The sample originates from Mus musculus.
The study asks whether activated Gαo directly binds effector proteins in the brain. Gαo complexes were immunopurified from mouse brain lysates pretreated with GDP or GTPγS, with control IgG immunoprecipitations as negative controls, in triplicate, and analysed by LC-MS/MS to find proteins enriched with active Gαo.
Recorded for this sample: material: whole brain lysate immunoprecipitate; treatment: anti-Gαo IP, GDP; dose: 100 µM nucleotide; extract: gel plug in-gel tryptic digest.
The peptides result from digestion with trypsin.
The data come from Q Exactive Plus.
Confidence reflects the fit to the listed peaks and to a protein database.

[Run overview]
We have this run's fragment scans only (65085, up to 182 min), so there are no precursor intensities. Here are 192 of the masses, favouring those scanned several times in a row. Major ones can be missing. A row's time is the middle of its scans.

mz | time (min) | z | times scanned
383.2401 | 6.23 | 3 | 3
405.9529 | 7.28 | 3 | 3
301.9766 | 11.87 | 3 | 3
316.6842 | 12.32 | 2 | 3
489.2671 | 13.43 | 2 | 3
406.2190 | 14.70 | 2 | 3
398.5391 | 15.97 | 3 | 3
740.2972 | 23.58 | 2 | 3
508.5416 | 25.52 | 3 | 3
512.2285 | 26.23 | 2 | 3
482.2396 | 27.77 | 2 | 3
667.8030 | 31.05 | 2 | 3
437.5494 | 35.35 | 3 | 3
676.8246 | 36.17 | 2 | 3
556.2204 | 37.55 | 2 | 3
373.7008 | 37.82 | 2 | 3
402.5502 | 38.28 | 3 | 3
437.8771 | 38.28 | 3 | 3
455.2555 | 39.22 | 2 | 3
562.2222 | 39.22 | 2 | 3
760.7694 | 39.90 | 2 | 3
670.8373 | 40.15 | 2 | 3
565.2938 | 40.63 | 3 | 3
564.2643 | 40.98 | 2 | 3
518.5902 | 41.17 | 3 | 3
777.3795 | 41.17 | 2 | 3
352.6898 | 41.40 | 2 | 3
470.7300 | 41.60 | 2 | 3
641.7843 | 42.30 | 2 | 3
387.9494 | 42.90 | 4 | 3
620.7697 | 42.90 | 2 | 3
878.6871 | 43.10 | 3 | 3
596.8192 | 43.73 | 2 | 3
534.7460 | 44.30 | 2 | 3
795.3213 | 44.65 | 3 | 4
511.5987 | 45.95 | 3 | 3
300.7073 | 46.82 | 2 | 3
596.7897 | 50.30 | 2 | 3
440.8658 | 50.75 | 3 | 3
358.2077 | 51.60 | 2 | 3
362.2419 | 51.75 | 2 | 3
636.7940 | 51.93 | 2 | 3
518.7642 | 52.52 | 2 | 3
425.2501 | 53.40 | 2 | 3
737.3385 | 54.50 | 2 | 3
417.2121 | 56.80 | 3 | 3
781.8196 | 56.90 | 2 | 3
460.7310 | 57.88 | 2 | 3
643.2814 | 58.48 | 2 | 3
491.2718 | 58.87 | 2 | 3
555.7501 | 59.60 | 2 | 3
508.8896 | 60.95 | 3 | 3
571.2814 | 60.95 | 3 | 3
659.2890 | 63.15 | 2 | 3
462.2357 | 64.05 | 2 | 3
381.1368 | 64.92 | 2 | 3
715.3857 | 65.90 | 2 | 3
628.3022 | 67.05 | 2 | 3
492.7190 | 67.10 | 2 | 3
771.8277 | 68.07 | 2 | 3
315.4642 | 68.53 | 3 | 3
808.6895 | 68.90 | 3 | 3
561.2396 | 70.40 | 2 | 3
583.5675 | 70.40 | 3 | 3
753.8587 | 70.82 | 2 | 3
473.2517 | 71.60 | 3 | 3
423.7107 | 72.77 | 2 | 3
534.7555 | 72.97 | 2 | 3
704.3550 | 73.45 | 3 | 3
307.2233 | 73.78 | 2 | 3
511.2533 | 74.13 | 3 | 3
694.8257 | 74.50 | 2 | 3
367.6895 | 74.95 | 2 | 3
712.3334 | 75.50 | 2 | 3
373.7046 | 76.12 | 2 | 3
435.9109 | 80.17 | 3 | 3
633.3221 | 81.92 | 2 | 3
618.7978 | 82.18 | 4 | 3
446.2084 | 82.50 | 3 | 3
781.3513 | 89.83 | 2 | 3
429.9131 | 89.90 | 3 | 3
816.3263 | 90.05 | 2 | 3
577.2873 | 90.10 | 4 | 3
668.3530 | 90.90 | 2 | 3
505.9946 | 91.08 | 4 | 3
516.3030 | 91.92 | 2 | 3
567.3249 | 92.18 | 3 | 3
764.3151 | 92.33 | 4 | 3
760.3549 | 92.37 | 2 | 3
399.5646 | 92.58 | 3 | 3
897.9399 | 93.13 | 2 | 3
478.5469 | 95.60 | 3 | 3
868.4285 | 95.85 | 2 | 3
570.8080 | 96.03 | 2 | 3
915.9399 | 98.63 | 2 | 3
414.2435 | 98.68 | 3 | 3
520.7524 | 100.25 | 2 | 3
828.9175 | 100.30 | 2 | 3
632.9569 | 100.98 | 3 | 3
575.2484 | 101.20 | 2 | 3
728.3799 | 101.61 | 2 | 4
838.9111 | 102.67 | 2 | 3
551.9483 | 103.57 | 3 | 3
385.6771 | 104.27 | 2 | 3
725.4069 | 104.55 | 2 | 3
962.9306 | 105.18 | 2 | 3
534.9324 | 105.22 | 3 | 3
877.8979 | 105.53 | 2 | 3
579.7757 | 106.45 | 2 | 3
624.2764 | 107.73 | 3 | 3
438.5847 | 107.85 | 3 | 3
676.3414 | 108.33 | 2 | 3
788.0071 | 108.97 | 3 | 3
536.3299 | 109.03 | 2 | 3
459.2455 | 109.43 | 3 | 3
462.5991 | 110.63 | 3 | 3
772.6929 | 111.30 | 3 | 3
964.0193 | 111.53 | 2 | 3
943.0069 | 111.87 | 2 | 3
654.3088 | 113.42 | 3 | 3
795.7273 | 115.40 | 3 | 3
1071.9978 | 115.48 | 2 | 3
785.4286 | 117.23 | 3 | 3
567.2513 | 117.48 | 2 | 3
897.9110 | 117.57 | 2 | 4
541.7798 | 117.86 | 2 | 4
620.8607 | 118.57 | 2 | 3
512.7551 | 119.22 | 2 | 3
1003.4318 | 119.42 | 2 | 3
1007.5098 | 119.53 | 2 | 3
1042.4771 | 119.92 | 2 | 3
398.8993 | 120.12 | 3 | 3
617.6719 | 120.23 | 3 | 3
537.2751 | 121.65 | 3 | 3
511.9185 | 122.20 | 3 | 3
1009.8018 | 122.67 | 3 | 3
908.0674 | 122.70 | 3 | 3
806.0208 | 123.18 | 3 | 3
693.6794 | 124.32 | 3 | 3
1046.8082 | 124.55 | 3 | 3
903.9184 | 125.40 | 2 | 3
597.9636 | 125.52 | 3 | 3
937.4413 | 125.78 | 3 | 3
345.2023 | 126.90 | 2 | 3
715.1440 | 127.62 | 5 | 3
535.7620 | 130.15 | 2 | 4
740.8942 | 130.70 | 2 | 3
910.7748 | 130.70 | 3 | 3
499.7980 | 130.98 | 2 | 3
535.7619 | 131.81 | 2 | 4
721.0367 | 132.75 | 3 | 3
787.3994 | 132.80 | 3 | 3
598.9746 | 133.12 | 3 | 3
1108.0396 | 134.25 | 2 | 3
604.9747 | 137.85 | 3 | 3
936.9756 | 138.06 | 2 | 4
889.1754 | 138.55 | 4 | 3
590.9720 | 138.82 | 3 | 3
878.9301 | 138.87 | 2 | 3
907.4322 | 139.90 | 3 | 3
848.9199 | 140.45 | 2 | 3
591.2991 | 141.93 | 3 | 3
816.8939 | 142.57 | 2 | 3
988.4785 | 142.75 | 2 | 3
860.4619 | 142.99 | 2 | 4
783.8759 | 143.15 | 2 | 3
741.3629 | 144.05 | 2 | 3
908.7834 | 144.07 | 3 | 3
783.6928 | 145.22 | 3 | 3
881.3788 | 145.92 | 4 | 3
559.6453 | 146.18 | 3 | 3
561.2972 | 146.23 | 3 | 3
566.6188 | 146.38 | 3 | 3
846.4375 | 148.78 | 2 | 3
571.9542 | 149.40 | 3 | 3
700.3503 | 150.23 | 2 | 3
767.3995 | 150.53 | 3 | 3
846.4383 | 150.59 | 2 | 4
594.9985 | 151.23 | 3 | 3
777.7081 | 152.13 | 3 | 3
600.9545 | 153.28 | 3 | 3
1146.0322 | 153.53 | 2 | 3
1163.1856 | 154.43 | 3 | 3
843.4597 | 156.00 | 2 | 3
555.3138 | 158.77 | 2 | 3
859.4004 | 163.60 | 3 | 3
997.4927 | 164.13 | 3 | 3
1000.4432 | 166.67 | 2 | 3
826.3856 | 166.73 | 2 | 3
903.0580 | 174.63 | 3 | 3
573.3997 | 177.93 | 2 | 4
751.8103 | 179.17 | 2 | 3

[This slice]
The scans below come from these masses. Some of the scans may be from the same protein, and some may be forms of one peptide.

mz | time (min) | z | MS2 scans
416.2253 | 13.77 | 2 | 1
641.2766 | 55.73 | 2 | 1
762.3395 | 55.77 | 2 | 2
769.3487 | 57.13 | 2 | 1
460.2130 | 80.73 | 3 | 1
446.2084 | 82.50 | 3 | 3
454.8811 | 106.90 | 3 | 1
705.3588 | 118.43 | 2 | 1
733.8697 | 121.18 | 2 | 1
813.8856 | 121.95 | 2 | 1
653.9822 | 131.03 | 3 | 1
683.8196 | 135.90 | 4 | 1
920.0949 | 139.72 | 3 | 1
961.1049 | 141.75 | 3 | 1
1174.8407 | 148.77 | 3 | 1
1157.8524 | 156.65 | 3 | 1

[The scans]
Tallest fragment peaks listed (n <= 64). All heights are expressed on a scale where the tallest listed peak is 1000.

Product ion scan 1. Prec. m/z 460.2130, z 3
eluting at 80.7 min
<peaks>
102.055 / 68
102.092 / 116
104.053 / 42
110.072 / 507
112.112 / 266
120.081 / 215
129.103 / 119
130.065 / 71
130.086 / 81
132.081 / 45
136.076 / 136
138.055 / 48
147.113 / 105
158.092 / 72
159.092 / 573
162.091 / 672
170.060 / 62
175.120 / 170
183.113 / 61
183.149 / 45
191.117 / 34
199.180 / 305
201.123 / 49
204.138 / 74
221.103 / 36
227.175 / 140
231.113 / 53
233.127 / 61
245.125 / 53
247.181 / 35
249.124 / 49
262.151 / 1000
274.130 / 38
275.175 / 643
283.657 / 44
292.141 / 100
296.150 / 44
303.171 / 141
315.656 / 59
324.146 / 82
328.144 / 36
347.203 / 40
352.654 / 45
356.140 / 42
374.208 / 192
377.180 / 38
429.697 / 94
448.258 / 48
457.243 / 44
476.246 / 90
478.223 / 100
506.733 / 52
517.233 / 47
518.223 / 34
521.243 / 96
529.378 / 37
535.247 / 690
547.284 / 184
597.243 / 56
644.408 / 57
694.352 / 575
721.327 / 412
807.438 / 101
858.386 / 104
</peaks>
What it could be: {"(+26.02)-IYAM(+15.99)HWGTDSR": "90%"}
Fragment annotation: immonium M = 104.053 | immonium H = 110.072 | a1 = 112.112 | immonium Y = 136.076 | y1-NH3 = 158.092 | immonium W = 159.092 | y1 = 175.120 | y2-NH3 = 245.125 | y2 = 262.151 | a2 = 275.175 | int HW-CO = 296.150 | b2 = 303.171 | int HW = 324.146 | y6-NH3++ = 352.654 | int AM(+15.99)H = 356.140 | b3 = 374.208 | y3 = 377.180 | y7++ = 429.697 | b4-CH4SO = 457.243 | y4 = 478.223 | y5-H2O = 517.233 | y5-NH3 = 518.223 | b4 = 521.243 | y5 = 535.247 | y6 = 721.327 | y7 = 858.386

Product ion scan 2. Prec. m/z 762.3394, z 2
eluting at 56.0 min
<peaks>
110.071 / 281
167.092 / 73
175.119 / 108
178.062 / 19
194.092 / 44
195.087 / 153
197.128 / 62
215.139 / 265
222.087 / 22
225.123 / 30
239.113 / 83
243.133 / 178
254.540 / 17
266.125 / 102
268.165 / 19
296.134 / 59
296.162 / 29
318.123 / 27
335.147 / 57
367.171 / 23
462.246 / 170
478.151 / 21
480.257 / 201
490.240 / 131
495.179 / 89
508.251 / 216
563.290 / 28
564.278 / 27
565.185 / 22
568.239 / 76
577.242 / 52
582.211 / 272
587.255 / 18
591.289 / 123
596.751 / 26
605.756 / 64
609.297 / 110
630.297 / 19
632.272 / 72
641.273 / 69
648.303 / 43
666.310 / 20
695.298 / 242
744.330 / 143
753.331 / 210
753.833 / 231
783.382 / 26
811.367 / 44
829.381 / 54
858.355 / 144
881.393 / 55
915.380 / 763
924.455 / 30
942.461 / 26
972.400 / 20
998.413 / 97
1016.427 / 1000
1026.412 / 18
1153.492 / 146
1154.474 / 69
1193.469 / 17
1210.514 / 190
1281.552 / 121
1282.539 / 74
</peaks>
What it could be: {"ELAGHTGYLSC(+57.02)C(+57.02)R": "99%"}
Fragment annotation: immonium H = 110.071 | int GH-CO = 167.092 | y1 = 175.119 | int GH = 195.087 | a2 = 215.139 | b2-H2O = 225.123 | int HT = 239.113 | b2 = 243.133 | int AGH = 266.125 | int GHT = 296.134 | b3-H2O = 296.162 | y2-NH3 = 318.123 | y2 = 335.147 | int AGHT = 367.171 | y3-NH3 = 478.151 | a5 = 480.257 | b5-H2O = 490.240 | y3 = 495.179 | b5 = 508.251 | y4-NH3 = 565.185 | y9-H2O++ = 568.239 | y9++ = 577.242 | y4 = 582.211 | b6-H2O = 591.289 | y10-H2O++ = 596.751 | y10++ = 605.756 | b6 = 609.297 | y11-H2O++ = 632.272 | y11++ = 641.273 | b7-H2O = 648.303 | b7 = 666.310 | y5 = 695.298 | precursor-H2O++ = 753.331 | precursor-NH3++ = 753.833 | b8-H2O = 811.367 | b8 = 829.381 | y6 = 858.355 | y7 = 915.380 | b9-H2O = 924.455 | b9 = 942.461 | y8-H2O = 998.413 | y8 = 1016.427 | y9 = 1153.492 | y10-NH3 = 1193.469 | y10 = 1210.514 | y11 = 1281.552

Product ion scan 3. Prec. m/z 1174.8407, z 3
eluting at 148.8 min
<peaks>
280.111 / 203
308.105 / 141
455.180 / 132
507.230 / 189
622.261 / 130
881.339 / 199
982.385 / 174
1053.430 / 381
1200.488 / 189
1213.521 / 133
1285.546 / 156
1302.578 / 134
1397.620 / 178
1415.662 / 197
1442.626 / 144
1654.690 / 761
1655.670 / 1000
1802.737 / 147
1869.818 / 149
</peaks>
What it could be: {"QTFTGHESDINAIC(+57.02)FFPN(+0.98)GNAFATGSDDATC(+57.02)R": "30%", "Q(+0.98)TFTGHESDINAIC(+57.02)FFPNGNAFATGSDDATC(+57.02)R": "10%", "QTFTGHESDINAIC(+57.02)FFPNGNAFATGSDDATC(+57.02)R picked at isotope +1": "5%", "QTFTGHESDINAIC(+57.02)FFPNGN(+0.98)AFATGSDDATC(+57.02)R": "5%"}
Fragment annotation, taking the likeliest candidate: int C(+57.02)F-CO = 280.111 | int C(+57.02)F = 308.105 | y4 = 507.230 | y5 = 622.261 | y8 = 881.339 | y9 = 982.385 | y10 = 1053.430 | y11 = 1200.488 | b11-NH3 = 1213.521 | b13-NH3 = 1397.620 | b27-NH3++ = 1442.626 | y16 = 1654.690

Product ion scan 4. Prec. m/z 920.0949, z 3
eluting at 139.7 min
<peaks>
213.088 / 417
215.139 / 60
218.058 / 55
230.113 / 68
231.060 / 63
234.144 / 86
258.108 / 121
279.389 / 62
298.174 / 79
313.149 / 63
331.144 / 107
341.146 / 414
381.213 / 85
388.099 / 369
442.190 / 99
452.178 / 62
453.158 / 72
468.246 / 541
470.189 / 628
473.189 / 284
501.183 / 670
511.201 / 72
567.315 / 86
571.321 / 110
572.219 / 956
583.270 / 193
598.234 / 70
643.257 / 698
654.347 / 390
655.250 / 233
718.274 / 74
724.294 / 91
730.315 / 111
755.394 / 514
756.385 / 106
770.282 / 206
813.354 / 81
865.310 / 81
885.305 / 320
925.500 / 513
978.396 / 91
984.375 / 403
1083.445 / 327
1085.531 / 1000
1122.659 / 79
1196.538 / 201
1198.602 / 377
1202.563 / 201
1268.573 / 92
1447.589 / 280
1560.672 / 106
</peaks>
What it could be: {"(+26.02)-ADQELM(+15.99)TYSHDNIIC(+57.02)GITSVSFSK": "85%"}
Fragment annotation: b2 = 213.088 | int IT = 215.139 | int C(+57.02)G = 218.058 | int QE-CO = 230.113 | y2 = 234.144 | int QE = 258.108 | a3 = 313.149 | int IC(+57.02)G = 331.144 | b3 = 341.146 | y3 = 381.213 | b4-H2O = 452.178 | b4-NH3 = 453.158 | y4 = 468.246 | b4 = 470.189 | y5 = 567.315 | b5 = 583.270 | y6 = 654.347 | b12++ = 724.294 | b6 = 730.315 | y7 = 755.394 | y9 = 925.500 | y10 = 1085.531 | b12 = 1447.589 | b13 = 1560.672

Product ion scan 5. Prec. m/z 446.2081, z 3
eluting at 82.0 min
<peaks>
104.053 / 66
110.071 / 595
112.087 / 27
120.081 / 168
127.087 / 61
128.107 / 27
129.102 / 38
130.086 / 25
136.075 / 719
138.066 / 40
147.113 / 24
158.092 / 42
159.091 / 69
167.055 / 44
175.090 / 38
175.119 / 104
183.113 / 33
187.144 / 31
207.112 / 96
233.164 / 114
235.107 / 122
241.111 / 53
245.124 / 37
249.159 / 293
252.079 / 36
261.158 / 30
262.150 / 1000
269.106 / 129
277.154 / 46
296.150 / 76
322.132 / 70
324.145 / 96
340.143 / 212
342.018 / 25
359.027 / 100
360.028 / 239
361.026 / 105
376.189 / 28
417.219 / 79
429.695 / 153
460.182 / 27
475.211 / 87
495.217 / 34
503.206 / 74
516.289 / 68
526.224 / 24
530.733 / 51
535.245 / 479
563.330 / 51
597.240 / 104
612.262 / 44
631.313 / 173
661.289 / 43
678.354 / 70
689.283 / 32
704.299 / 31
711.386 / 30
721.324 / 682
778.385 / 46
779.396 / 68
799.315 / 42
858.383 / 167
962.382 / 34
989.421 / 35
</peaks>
Against scan 1, the neutral mass is about 42.01 Da lighter. The peaks in common include scan 1's y1, y2, y5, y6, y7 and y7++.
What it could be: {"IYAMHWGTDSR": "99%"}
Fragment annotation: immonium M = 104.053 | immonium H = 110.071 | immonium R-NH3 = 112.087 | immonium Y = 136.075 | y1-NH3 = 158.092 | immonium W = 159.091 | y1 = 175.119 | int YA-CO = 207.112 | int YA = 235.107 | int MH-CO = 241.111 | y2-NH3 = 245.124 | a2 = 249.159 | y2 = 262.150 | int MH = 269.106 | b2 = 277.154 | int HW-CO = 296.150 | int HW = 324.145 | int AMH = 340.143 | y7++ = 429.695 | int WGTD = 460.182 | y8++ = 495.217 | int YAMH = 503.206 | int AMHW = 526.224 | y9++ = 530.733 | y5 = 535.245 | y10++ = 612.262 | y6-NH3 = 704.299 | y6 = 721.324 | y7 = 858.383 | y8 = 989.421

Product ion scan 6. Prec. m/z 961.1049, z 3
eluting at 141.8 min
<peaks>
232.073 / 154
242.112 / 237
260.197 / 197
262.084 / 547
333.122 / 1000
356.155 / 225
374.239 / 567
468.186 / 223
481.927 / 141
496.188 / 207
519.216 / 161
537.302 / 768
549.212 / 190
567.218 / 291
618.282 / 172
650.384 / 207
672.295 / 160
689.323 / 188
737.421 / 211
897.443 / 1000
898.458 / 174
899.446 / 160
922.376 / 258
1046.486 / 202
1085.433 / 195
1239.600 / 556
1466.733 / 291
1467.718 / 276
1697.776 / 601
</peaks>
What it could be: {"TC(+57.02)AYAPSGNYVAC(+57.02)GGLDNIC(+57.02)SIYNLK": "99%"}
Fragment annotation: int C(+57.02)A = 232.073 | int PSG = 242.112 | y2 = 260.197 | b2 = 262.084 | b3 = 333.122 | int PSGN = 356.155 | y3 = 374.239 | b4 = 496.188 | int PSGNY = 519.216 | y4 = 537.302 | b5-H2O = 549.212 | b5 = 567.218 | y5 = 650.384 | y6 = 737.421 | y7 = 897.443 | b9 = 922.376 | b10 = 1085.433 | y10 = 1239.600 | y13 = 1466.733 | y15 = 1697.776

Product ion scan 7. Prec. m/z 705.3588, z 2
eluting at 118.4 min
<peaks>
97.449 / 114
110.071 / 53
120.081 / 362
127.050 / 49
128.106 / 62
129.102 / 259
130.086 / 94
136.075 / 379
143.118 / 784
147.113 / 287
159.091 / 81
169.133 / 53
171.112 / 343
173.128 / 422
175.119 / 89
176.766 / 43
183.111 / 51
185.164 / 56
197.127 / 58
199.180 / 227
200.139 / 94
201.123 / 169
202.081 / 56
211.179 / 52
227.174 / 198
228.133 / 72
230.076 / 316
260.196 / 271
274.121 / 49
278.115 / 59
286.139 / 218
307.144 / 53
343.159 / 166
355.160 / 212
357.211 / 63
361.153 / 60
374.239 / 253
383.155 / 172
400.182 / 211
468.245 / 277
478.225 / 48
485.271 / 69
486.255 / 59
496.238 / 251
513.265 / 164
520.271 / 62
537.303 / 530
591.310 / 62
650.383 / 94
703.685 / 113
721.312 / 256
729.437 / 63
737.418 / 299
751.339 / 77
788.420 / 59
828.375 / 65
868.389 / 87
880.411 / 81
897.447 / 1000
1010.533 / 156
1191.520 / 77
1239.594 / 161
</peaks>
Against scan 6, this peptide measures about 1471.59 Da lighter. Recurring here: that scan's y2, y3, y4, y5, y6, y7 and y10.
What it could be: {"GLDNIC(+57.02)SIYNLK": "99%"}
Fragment annotation: y1-H2O = 129.102 | y1-NH3 = 130.086 | immonium Y = 136.075 | a2 = 143.118 | y1 = 147.113 | b2 = 171.112 | int SI-CO = 173.128 | int SI-H2O = 183.111 | int NI-CO = 200.139 | int SI = 201.123 | int DN-CO = 202.081 | int NI = 228.133 | int DN = 230.076 | y2 = 260.196 | int IC(+57.02) = 274.121 | int YN = 278.115 | b3 = 286.139 | int LDN = 343.159 | y3-NH3 = 357.211 | int IC(+57.02)S = 361.153 | y3 = 374.239 | b4-NH3 = 383.155 | b4 = 400.182 | a5 = 485.271 | b5-NH3 = 496.238 | b5 = 513.265 | y4-NH3 = 520.271 | y4 = 537.303 | y5 = 650.383 | y6 = 737.418 | y7 = 897.447 | y8 = 1010.533 | y10 = 1239.594

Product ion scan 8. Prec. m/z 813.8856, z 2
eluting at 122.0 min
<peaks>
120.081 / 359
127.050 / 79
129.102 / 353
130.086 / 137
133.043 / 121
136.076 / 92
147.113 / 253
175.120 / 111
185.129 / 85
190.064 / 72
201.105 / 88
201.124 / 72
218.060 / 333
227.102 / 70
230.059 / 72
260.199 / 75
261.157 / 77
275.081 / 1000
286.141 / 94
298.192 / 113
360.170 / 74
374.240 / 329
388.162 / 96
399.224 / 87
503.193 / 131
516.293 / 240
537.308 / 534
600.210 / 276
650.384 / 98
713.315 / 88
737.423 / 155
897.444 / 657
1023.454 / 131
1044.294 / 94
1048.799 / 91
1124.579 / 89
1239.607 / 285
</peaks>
Relative to scan 7, this peptide measures about 217.05 Da heavier. Recurring here: scan 7's y1, y2, y3, y4, y5, y6, y7 and y10. Shifted by that mass: scan 7's b2 to 388.162 (b4 here), b3 to 503.193 (b5 here).
What it could be: {"C(+57.02)GGLDNIC(+57.02)SIYNLK": "99%"}
Fragment annotation: y1-H2O = 129.102 | y1-NH3 = 130.086 | a1 = 133.043 | immonium Y = 136.076 | y1 = 147.113 | a2 = 190.064 | int SI = 201.124 | b2 = 218.060 | y2 = 260.199 | b3 = 275.081 | int GLD = 286.141 | a4 = 360.170 | y3 = 374.240 | b4 = 388.162 | b5 = 503.193 | y4 = 537.308 | b6-NH3 = 600.210 | y5 = 650.384 | y6 = 737.423 | y7 = 897.444 | y9 = 1124.579 | y10 = 1239.607

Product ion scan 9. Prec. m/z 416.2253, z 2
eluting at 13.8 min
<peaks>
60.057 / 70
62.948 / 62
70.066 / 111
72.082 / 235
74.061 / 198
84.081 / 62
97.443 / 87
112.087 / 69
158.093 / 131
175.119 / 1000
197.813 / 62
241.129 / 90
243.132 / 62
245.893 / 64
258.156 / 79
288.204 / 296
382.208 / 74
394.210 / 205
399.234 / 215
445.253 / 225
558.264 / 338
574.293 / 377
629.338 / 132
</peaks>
What it could be: {"TREGNVR": "98%"}
Fragment annotation: immonium V = 72.082 | a1 = 74.061 | immonium R-NH3 = 112.087 | y1-NH3 = 158.093 | y1 = 175.119 | b2-NH3 = 241.129 | b2 = 258.156 | y4 = 445.253 | b5 = 558.264 | y5 = 574.293

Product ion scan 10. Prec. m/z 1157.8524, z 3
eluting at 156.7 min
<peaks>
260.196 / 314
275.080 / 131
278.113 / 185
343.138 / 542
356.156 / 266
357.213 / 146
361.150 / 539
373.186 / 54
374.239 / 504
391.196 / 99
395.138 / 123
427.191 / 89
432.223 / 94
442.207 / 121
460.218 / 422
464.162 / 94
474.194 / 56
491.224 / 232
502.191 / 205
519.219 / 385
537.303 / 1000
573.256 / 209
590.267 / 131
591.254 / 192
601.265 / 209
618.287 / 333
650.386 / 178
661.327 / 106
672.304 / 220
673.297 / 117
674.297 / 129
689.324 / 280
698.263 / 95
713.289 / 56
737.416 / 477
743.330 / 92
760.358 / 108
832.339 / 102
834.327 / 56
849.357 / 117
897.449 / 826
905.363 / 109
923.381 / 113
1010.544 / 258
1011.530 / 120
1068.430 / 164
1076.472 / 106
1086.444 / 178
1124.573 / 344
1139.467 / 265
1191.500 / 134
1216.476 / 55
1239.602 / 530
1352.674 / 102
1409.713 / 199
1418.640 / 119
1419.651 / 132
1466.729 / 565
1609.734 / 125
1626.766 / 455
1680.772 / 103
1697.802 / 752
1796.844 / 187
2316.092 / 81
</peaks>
Against scan 6, this peptide measures about 590.24 Da heavier. The peaks in common include that scan's y3, y4, y5, y6, y7, y10, y13 and y15. Moved by the same mass: scan 6's b3 to 923.381 (b8 here), b4 to 1086.444 (b9 here).
What it could be: {"SSWVMTC(+57.02)AYAPSGNYVAC(+57.02)GGLDNIC(+57.02)SIYNLK": "99%"}
Fragment annotation: y2 = 260.196 | int C(+57.02)GG = 275.080 | int NY = 278.113 | b3-H2O = 343.138 | int PSGN = 356.156 | y3-NH3 = 357.213 | b3 = 361.150 | int SWV = 373.186 | y3 = 374.239 | int IYN = 391.196 | int C(+57.02)AY = 395.138 | a4 = 432.223 | b4-H2O = 442.207 | b4 = 460.218 | int MTC(+57.02)A = 464.162 | int PSGNY = 519.219 | y4 = 537.303 | b5-H2O = 573.256 | b5 = 591.254 | int PSGNYV = 618.287 | y5 = 650.386 | b6-H2O = 674.297 | y6 = 737.416 | b7-H2O = 834.327 | y7 = 897.449 | b8-H2O = 905.363 | b8 = 923.381 | y8 = 1010.544 | b9-H2O = 1068.430 | b9 = 1086.444 | y9 = 1124.573 | b10-H2O = 1139.467 | y10 = 1239.602 | y11 = 1352.674 | y12 = 1409.713 | y13 = 1466.729 | y14-NH3 = 1609.734 | y14 = 1626.766 | y15-NH3 = 1680.772 | y15 = 1697.802 | y16 = 1796.844

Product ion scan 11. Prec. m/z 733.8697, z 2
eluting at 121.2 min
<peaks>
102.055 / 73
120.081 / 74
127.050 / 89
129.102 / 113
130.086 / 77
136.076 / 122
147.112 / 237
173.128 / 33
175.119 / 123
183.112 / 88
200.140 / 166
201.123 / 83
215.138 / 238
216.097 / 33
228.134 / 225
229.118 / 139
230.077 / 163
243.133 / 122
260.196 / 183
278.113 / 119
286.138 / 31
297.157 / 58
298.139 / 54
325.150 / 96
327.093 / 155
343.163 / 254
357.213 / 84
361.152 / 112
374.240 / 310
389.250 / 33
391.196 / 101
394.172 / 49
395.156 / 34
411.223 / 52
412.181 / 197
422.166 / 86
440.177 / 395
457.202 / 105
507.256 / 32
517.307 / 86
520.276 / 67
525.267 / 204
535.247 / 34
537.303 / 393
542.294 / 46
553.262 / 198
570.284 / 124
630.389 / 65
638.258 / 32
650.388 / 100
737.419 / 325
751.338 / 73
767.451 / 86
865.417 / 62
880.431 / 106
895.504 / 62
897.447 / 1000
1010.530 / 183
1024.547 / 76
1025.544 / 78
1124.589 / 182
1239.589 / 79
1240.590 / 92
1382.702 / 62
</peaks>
Against scan 7, this peptide measures about 57.02 Da heavier. Recurring here: scan 7's y2, y3, y4, y5, y6, y7, y8 and y10. Moved by the same mass: that scan's b2 to 228.134 (b3 here), b3 to 343.163 (b4 here), b4 to 457.202 (b5 here), b5 to 570.284 (b6 here).
What it could be: {"GGLDNIC(+57.02)SIYNLK": "99%"}
Fragment annotation: y1-H2O = 129.102 | y1-NH3 = 130.086 | immonium Y = 136.076 | y1 = 147.112 | int SI-CO = 173.128 | int SI-H2O = 183.112 | a3 = 200.140 | int SI = 201.123 | b3 = 228.134 | int LD = 229.118 | int DN = 230.077 | y2 = 260.196 | int YN = 278.113 | int GLD = 286.138 | b4-H2O = 325.150 | b4 = 343.163 | y3-NH3 = 357.213 | int IC(+57.02)S = 361.152 | y3 = 374.240 | int IYN = 391.196 | b5-NH3 = 440.177 | b5 = 457.202 | y4-NH3 = 520.276 | y4 = 537.303 | a6 = 542.294 | b6-NH3 = 553.262 | b6 = 570.284 | y5 = 650.388 | y6 = 737.419 | y7-NH3 = 880.431 | y7 = 897.447 | y8 = 1010.530 | y10 = 1239.589 | y10 M+1 = 1240.590

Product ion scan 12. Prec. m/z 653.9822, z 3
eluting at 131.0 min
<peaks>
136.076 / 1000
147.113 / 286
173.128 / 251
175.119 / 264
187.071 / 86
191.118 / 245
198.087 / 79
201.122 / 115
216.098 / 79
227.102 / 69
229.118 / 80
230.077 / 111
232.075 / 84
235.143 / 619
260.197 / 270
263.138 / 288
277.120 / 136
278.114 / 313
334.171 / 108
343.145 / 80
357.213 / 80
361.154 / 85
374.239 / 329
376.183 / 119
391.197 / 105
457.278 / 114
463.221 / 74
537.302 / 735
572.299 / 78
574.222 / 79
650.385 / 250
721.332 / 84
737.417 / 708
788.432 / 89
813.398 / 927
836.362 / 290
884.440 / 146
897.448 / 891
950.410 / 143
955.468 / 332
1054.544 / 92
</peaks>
Relative to scan 8, this peptide measures about 333.17 Da heavier. The peaks in common include scan 8's y1, y2, y3, y4, y5, y6 and y7. Shifted by that mass: scan 8's b4 to 721.332 (b7 here), b5 to 836.362 (b8 here).
What it could be: {"YVAC(+57.02)GGLDNIC(+57.02)SIYNLK": "99%"}
Fragment annotation: immonium Y = 136.076 | y1 = 147.113 | int SI-CO = 173.128 | int SI = 201.122 | int LD = 229.118 | int DN = 230.077 | int AC(+57.02) = 232.075 | a2 = 235.143 | y2 = 260.197 | b2 = 263.138 | int YN = 278.114 | int IC(+57.02)S-H2O = 343.145 | y3-NH3 = 357.213 | int IC(+57.02)S = 361.154 | y3 = 374.239 | int IYN = 391.197 | y4 = 537.302 | y5 = 650.385 | b7 = 721.332 | y6 = 737.417 | b8 = 836.362 | y7 = 897.448 | b9 = 950.410

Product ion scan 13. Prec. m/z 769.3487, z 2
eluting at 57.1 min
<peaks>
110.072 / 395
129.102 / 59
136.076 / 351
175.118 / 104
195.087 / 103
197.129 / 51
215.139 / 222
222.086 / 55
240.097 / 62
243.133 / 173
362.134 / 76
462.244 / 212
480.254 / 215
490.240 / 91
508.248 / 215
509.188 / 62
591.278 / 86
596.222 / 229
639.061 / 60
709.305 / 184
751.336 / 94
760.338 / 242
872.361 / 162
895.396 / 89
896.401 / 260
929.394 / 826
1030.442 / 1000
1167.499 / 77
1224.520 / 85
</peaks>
Relative to scan 2, the neutral mass is about 14.02 Da heavier. The peaks in common include scan 2's b2, b5 and y1. Shifted by that mass: that scan's y4 to 596.222, y5 to 709.305, y7 to 929.394, y8 to 1030.442, y9 to 1167.499.
What it could be: {"ELAGHTGYLSC(+71.04)C(+57.02)R": "75%"}
Fragment annotation: immonium H = 110.072 | immonium Y = 136.076 | y1 = 175.118 | int GH = 195.087 | a2 = 215.139 | b2 = 243.133 | a5 = 480.254 | b5-H2O = 490.240 | b5 = 508.248 | y4 = 596.222 | y5 = 709.305 | precursor-H2O++ = 760.338 | y7 = 929.394 | y8 = 1030.442 | y9 = 1167.499 | y10 = 1224.520

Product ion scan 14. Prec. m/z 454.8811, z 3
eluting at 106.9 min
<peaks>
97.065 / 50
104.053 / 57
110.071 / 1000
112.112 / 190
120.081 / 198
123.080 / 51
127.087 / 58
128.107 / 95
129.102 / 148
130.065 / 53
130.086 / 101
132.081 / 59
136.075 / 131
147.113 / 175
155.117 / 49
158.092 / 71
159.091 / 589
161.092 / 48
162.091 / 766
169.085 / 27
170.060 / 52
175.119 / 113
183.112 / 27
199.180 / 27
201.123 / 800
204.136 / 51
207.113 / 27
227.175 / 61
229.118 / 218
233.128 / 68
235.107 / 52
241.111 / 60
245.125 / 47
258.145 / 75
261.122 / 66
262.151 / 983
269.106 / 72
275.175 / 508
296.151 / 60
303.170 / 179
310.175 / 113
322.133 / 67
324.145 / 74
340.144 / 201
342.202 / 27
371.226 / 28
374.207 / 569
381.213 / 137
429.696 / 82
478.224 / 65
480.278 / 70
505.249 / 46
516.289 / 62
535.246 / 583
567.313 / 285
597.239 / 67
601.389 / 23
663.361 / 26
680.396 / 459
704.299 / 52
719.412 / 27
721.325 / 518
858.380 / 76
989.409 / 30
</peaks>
Relative to scan 1, this peptide measures about 16.00 Da lighter. The peaks in common include that scan's b3, y1, y2, y4, y5, y6, y7 and y7++. Moved by the same mass: that scan's b4 to 505.249.
What it could be: {"(+26.02)-IYAMHWGTDSR": "90%"}
Fragment annotation: immonium M = 104.053 | immonium H = 110.071 | a1 = 112.112 | immonium Y = 136.075 | y1-NH3 = 158.092 | immonium W = 159.091 | y1 = 175.119 | int YA-CO = 207.113 | int YA = 235.107 | int MH-CO = 241.111 | y2-NH3 = 245.125 | y2 = 262.151 | int MH = 269.106 | a2 = 275.175 | int HW-CO = 296.151 | b2 = 303.170 | int HW = 324.145 | int AMH = 340.144 | b3 = 374.207 | y7++ = 429.696 | y4 = 478.224 | b4 = 505.249 | y5 = 535.246 | y6-NH3 = 704.299 | y6 = 721.325 | y7 = 858.380

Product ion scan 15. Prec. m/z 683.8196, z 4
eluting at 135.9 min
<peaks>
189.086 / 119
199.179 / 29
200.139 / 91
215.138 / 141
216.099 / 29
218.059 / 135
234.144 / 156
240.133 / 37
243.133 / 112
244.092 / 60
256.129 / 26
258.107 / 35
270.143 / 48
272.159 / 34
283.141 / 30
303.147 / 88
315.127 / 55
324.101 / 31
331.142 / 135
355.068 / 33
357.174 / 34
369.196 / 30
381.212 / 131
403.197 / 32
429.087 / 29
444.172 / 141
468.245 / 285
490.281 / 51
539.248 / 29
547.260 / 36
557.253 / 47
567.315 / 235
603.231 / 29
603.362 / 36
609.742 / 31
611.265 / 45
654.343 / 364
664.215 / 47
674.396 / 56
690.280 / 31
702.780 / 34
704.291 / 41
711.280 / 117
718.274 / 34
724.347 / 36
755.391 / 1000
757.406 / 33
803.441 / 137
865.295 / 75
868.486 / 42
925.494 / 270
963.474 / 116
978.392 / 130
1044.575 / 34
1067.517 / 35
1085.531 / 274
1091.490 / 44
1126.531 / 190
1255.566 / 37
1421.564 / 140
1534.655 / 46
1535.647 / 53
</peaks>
Relative to scan 4, the neutral mass is about 26.01 Da lighter. Shared peaks include scan 4's y2, y3, y4, y5, y6, y7, y9 and y10. Shifted by that mass: that scan's b3 to 315.127, b4 to 444.172, b5 to 557.253, b6 to 704.291, b12 to 1421.564.
What it could be: {"ADQELM(+15.99)TYSHDNIIC(+57.02)GITSVSFSK": "99%"}
Fragment annotation: int TS = 189.086 | int IT = 215.138 | int DQ-CO = 216.099 | int C(+57.02)G = 218.059 | y2 = 234.144 | int EL = 243.133 | int DQ = 244.092 | int QE = 258.107 | int GIT = 272.159 | b3 = 315.127 | int IC(+57.02)G = 331.142 | y7-H2O++ = 369.196 | y3 = 381.212 | b4 = 444.172 | y4 = 468.245 | b5-H2O = 539.248 | b5 = 557.253 | y5 = 567.315 | y6 = 654.343 | b12-NH3++ = 702.780 | b6 = 704.291 | b12++ = 711.280 | y7 = 755.391 | y8 = 868.486 | y9 = 925.494 | y10-H2O = 1067.517 | y10 = 1085.531 | b12 = 1421.564 | b13 = 1534.655 | b13 M+1 = 1535.647

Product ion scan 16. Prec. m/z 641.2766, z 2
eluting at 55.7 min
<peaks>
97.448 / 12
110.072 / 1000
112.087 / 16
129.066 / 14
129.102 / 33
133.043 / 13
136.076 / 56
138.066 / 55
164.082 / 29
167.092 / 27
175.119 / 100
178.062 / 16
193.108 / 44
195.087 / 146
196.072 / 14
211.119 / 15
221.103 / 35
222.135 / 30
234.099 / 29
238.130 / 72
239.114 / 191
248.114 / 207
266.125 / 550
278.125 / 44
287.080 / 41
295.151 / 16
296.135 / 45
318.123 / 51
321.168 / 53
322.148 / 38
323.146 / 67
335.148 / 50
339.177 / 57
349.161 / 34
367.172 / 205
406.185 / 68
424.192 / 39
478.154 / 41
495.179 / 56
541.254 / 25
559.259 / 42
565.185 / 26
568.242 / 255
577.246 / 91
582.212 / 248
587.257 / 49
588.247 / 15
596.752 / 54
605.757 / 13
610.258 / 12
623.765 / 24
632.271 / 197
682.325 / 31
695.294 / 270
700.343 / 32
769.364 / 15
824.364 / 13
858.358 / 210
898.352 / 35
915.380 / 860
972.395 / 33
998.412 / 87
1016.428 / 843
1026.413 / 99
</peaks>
Relative to scan 2, the neutral mass is about 242.13 Da lighter. The peaks in common include scan 2's y3, y4, y5, y6, y7, y8, y9++ and y10++. Shifted by that mass: that scan's b5 to 266.125 (b3 here), b6 to 367.172 (b4 here), b7 to 424.192 (b5 here), b8 to 587.257 (b6 here), b9 to 700.343 (b7 here).
What it could be: {"AGHTGYLSC(+57.02)C(+57.02)R": "99%"}
Fragment annotation: immonium H = 110.072 | immonium R-NH3 = 112.087 | b2 = 129.066 | immonium C(cam) = 133.043 | immonium Y = 136.076 | int GH-CO = 167.092 | y1 = 175.119 | int GH = 195.087 | int HT-CO = 211.119 | int HT-H2O = 221.103 | a3 = 238.130 | int HT = 239.114 | b3-H2O = 248.114 | b3 = 266.125 | int GHT-H2O = 278.125 | int GHT = 296.135 | y2-NH3 = 318.123 | y2 = 335.148 | a4 = 339.177 | b4-H2O = 349.161 | b4 = 367.172 | b5-H2O = 406.185 | b5 = 424.192 | y3-NH3 = 478.154 | y3 = 495.179 | a6 = 559.259 | y4-NH3 = 565.185 | y9-H2O++ = 568.242 | y9++ = 577.246 | y4 = 582.212 | b6 = 587.257 | y10-H2O++ = 596.752 | y10++ = 605.757 | precursor-H2O++ = 632.271 | b7-H2O = 682.325 | y5 = 695.294 | b7 = 700.343 | b8-H2O = 769.364 | y6 = 858.358 | y7-NH3 = 898.352 | y7 = 915.380 | y8-H2O = 998.412 | y8 = 1016.428

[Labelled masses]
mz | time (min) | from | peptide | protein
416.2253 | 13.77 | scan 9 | TREGNVR | Gnb1 (or a close relative)
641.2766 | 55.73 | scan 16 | AGHTGYLSC(+57.02)C(+57.02)R | Gnb1
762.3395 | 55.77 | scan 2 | ELAGHTGYLSC(+57.02)C(+57.02)R | Gnb1
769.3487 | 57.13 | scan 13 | ELAGHTGYLSC(+71.04)C(+57.02)R (uncertain) | Gnb1, if the peptide is right
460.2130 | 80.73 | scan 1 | (+26.02)-IYAM(+15.99)HWGTDSR | Gnb1 (or a close relative)
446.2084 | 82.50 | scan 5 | IYAMHWGTDSR | Gnb1 (or a close relative)
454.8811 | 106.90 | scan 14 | (+26.02)-IYAMHWGTDSR | Gnb1 (or a close relative)
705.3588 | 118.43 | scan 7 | GLDNIC(+57.02)SIYNLK | Gnb1 (or a close relative)
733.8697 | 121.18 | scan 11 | GGLDNIC(+57.02)SIYNLK | Gnb1 (or a close relative)
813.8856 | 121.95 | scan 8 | C(+57.02)GGLDNIC(+57.02)SIYNLK | Gnb1 (or a close relative)
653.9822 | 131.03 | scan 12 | YVAC(+57.02)GGLDNIC(+57.02)SIYNLK | Gnb1 (or a close relative)
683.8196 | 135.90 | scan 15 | ADQELM(+15.99)TYSHDNIIC(+57.02)GITSVSFSK | Gnb1
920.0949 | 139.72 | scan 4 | (+26.02)-ADQELM(+15.99)TYSHDNIIC(+57.02)GITSVSFSK | Gnb1
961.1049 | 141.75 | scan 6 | TC(+57.02)AYAPSGNYVAC(+57.02)GGLDNIC(+57.02)SIYNLK | Gnb1 (or a close relative)
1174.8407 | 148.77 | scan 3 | QTFTGHESDINAIC(+57.02)FFPN(+0.98)GNAFATGSDDATC(+57.02)R (only a guess) | Gnb1, if the peptide is right
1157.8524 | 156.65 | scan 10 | SSWVMTC(+57.02)AYAPSGNYVAC(+57.02)GGLDNIC(+57.02)SIYNLK | Gnb1 (or a close relative)

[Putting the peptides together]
- Scans 1, 2, 4, 5, 6, 7, 8, 9, 10, 11, 12, 14, 15 and 16: 11 peptides of Guanine nucleotide-binding protein G(I)/G(S)/G(T) subunit beta-1 (Gnb1, P62874). These scans cover residues 58-68, 97-134, 138-150 and 257-280 of its 340 residues. 8 of the peptides could also come from a close relative. Scans 3 and 13 may belong here too.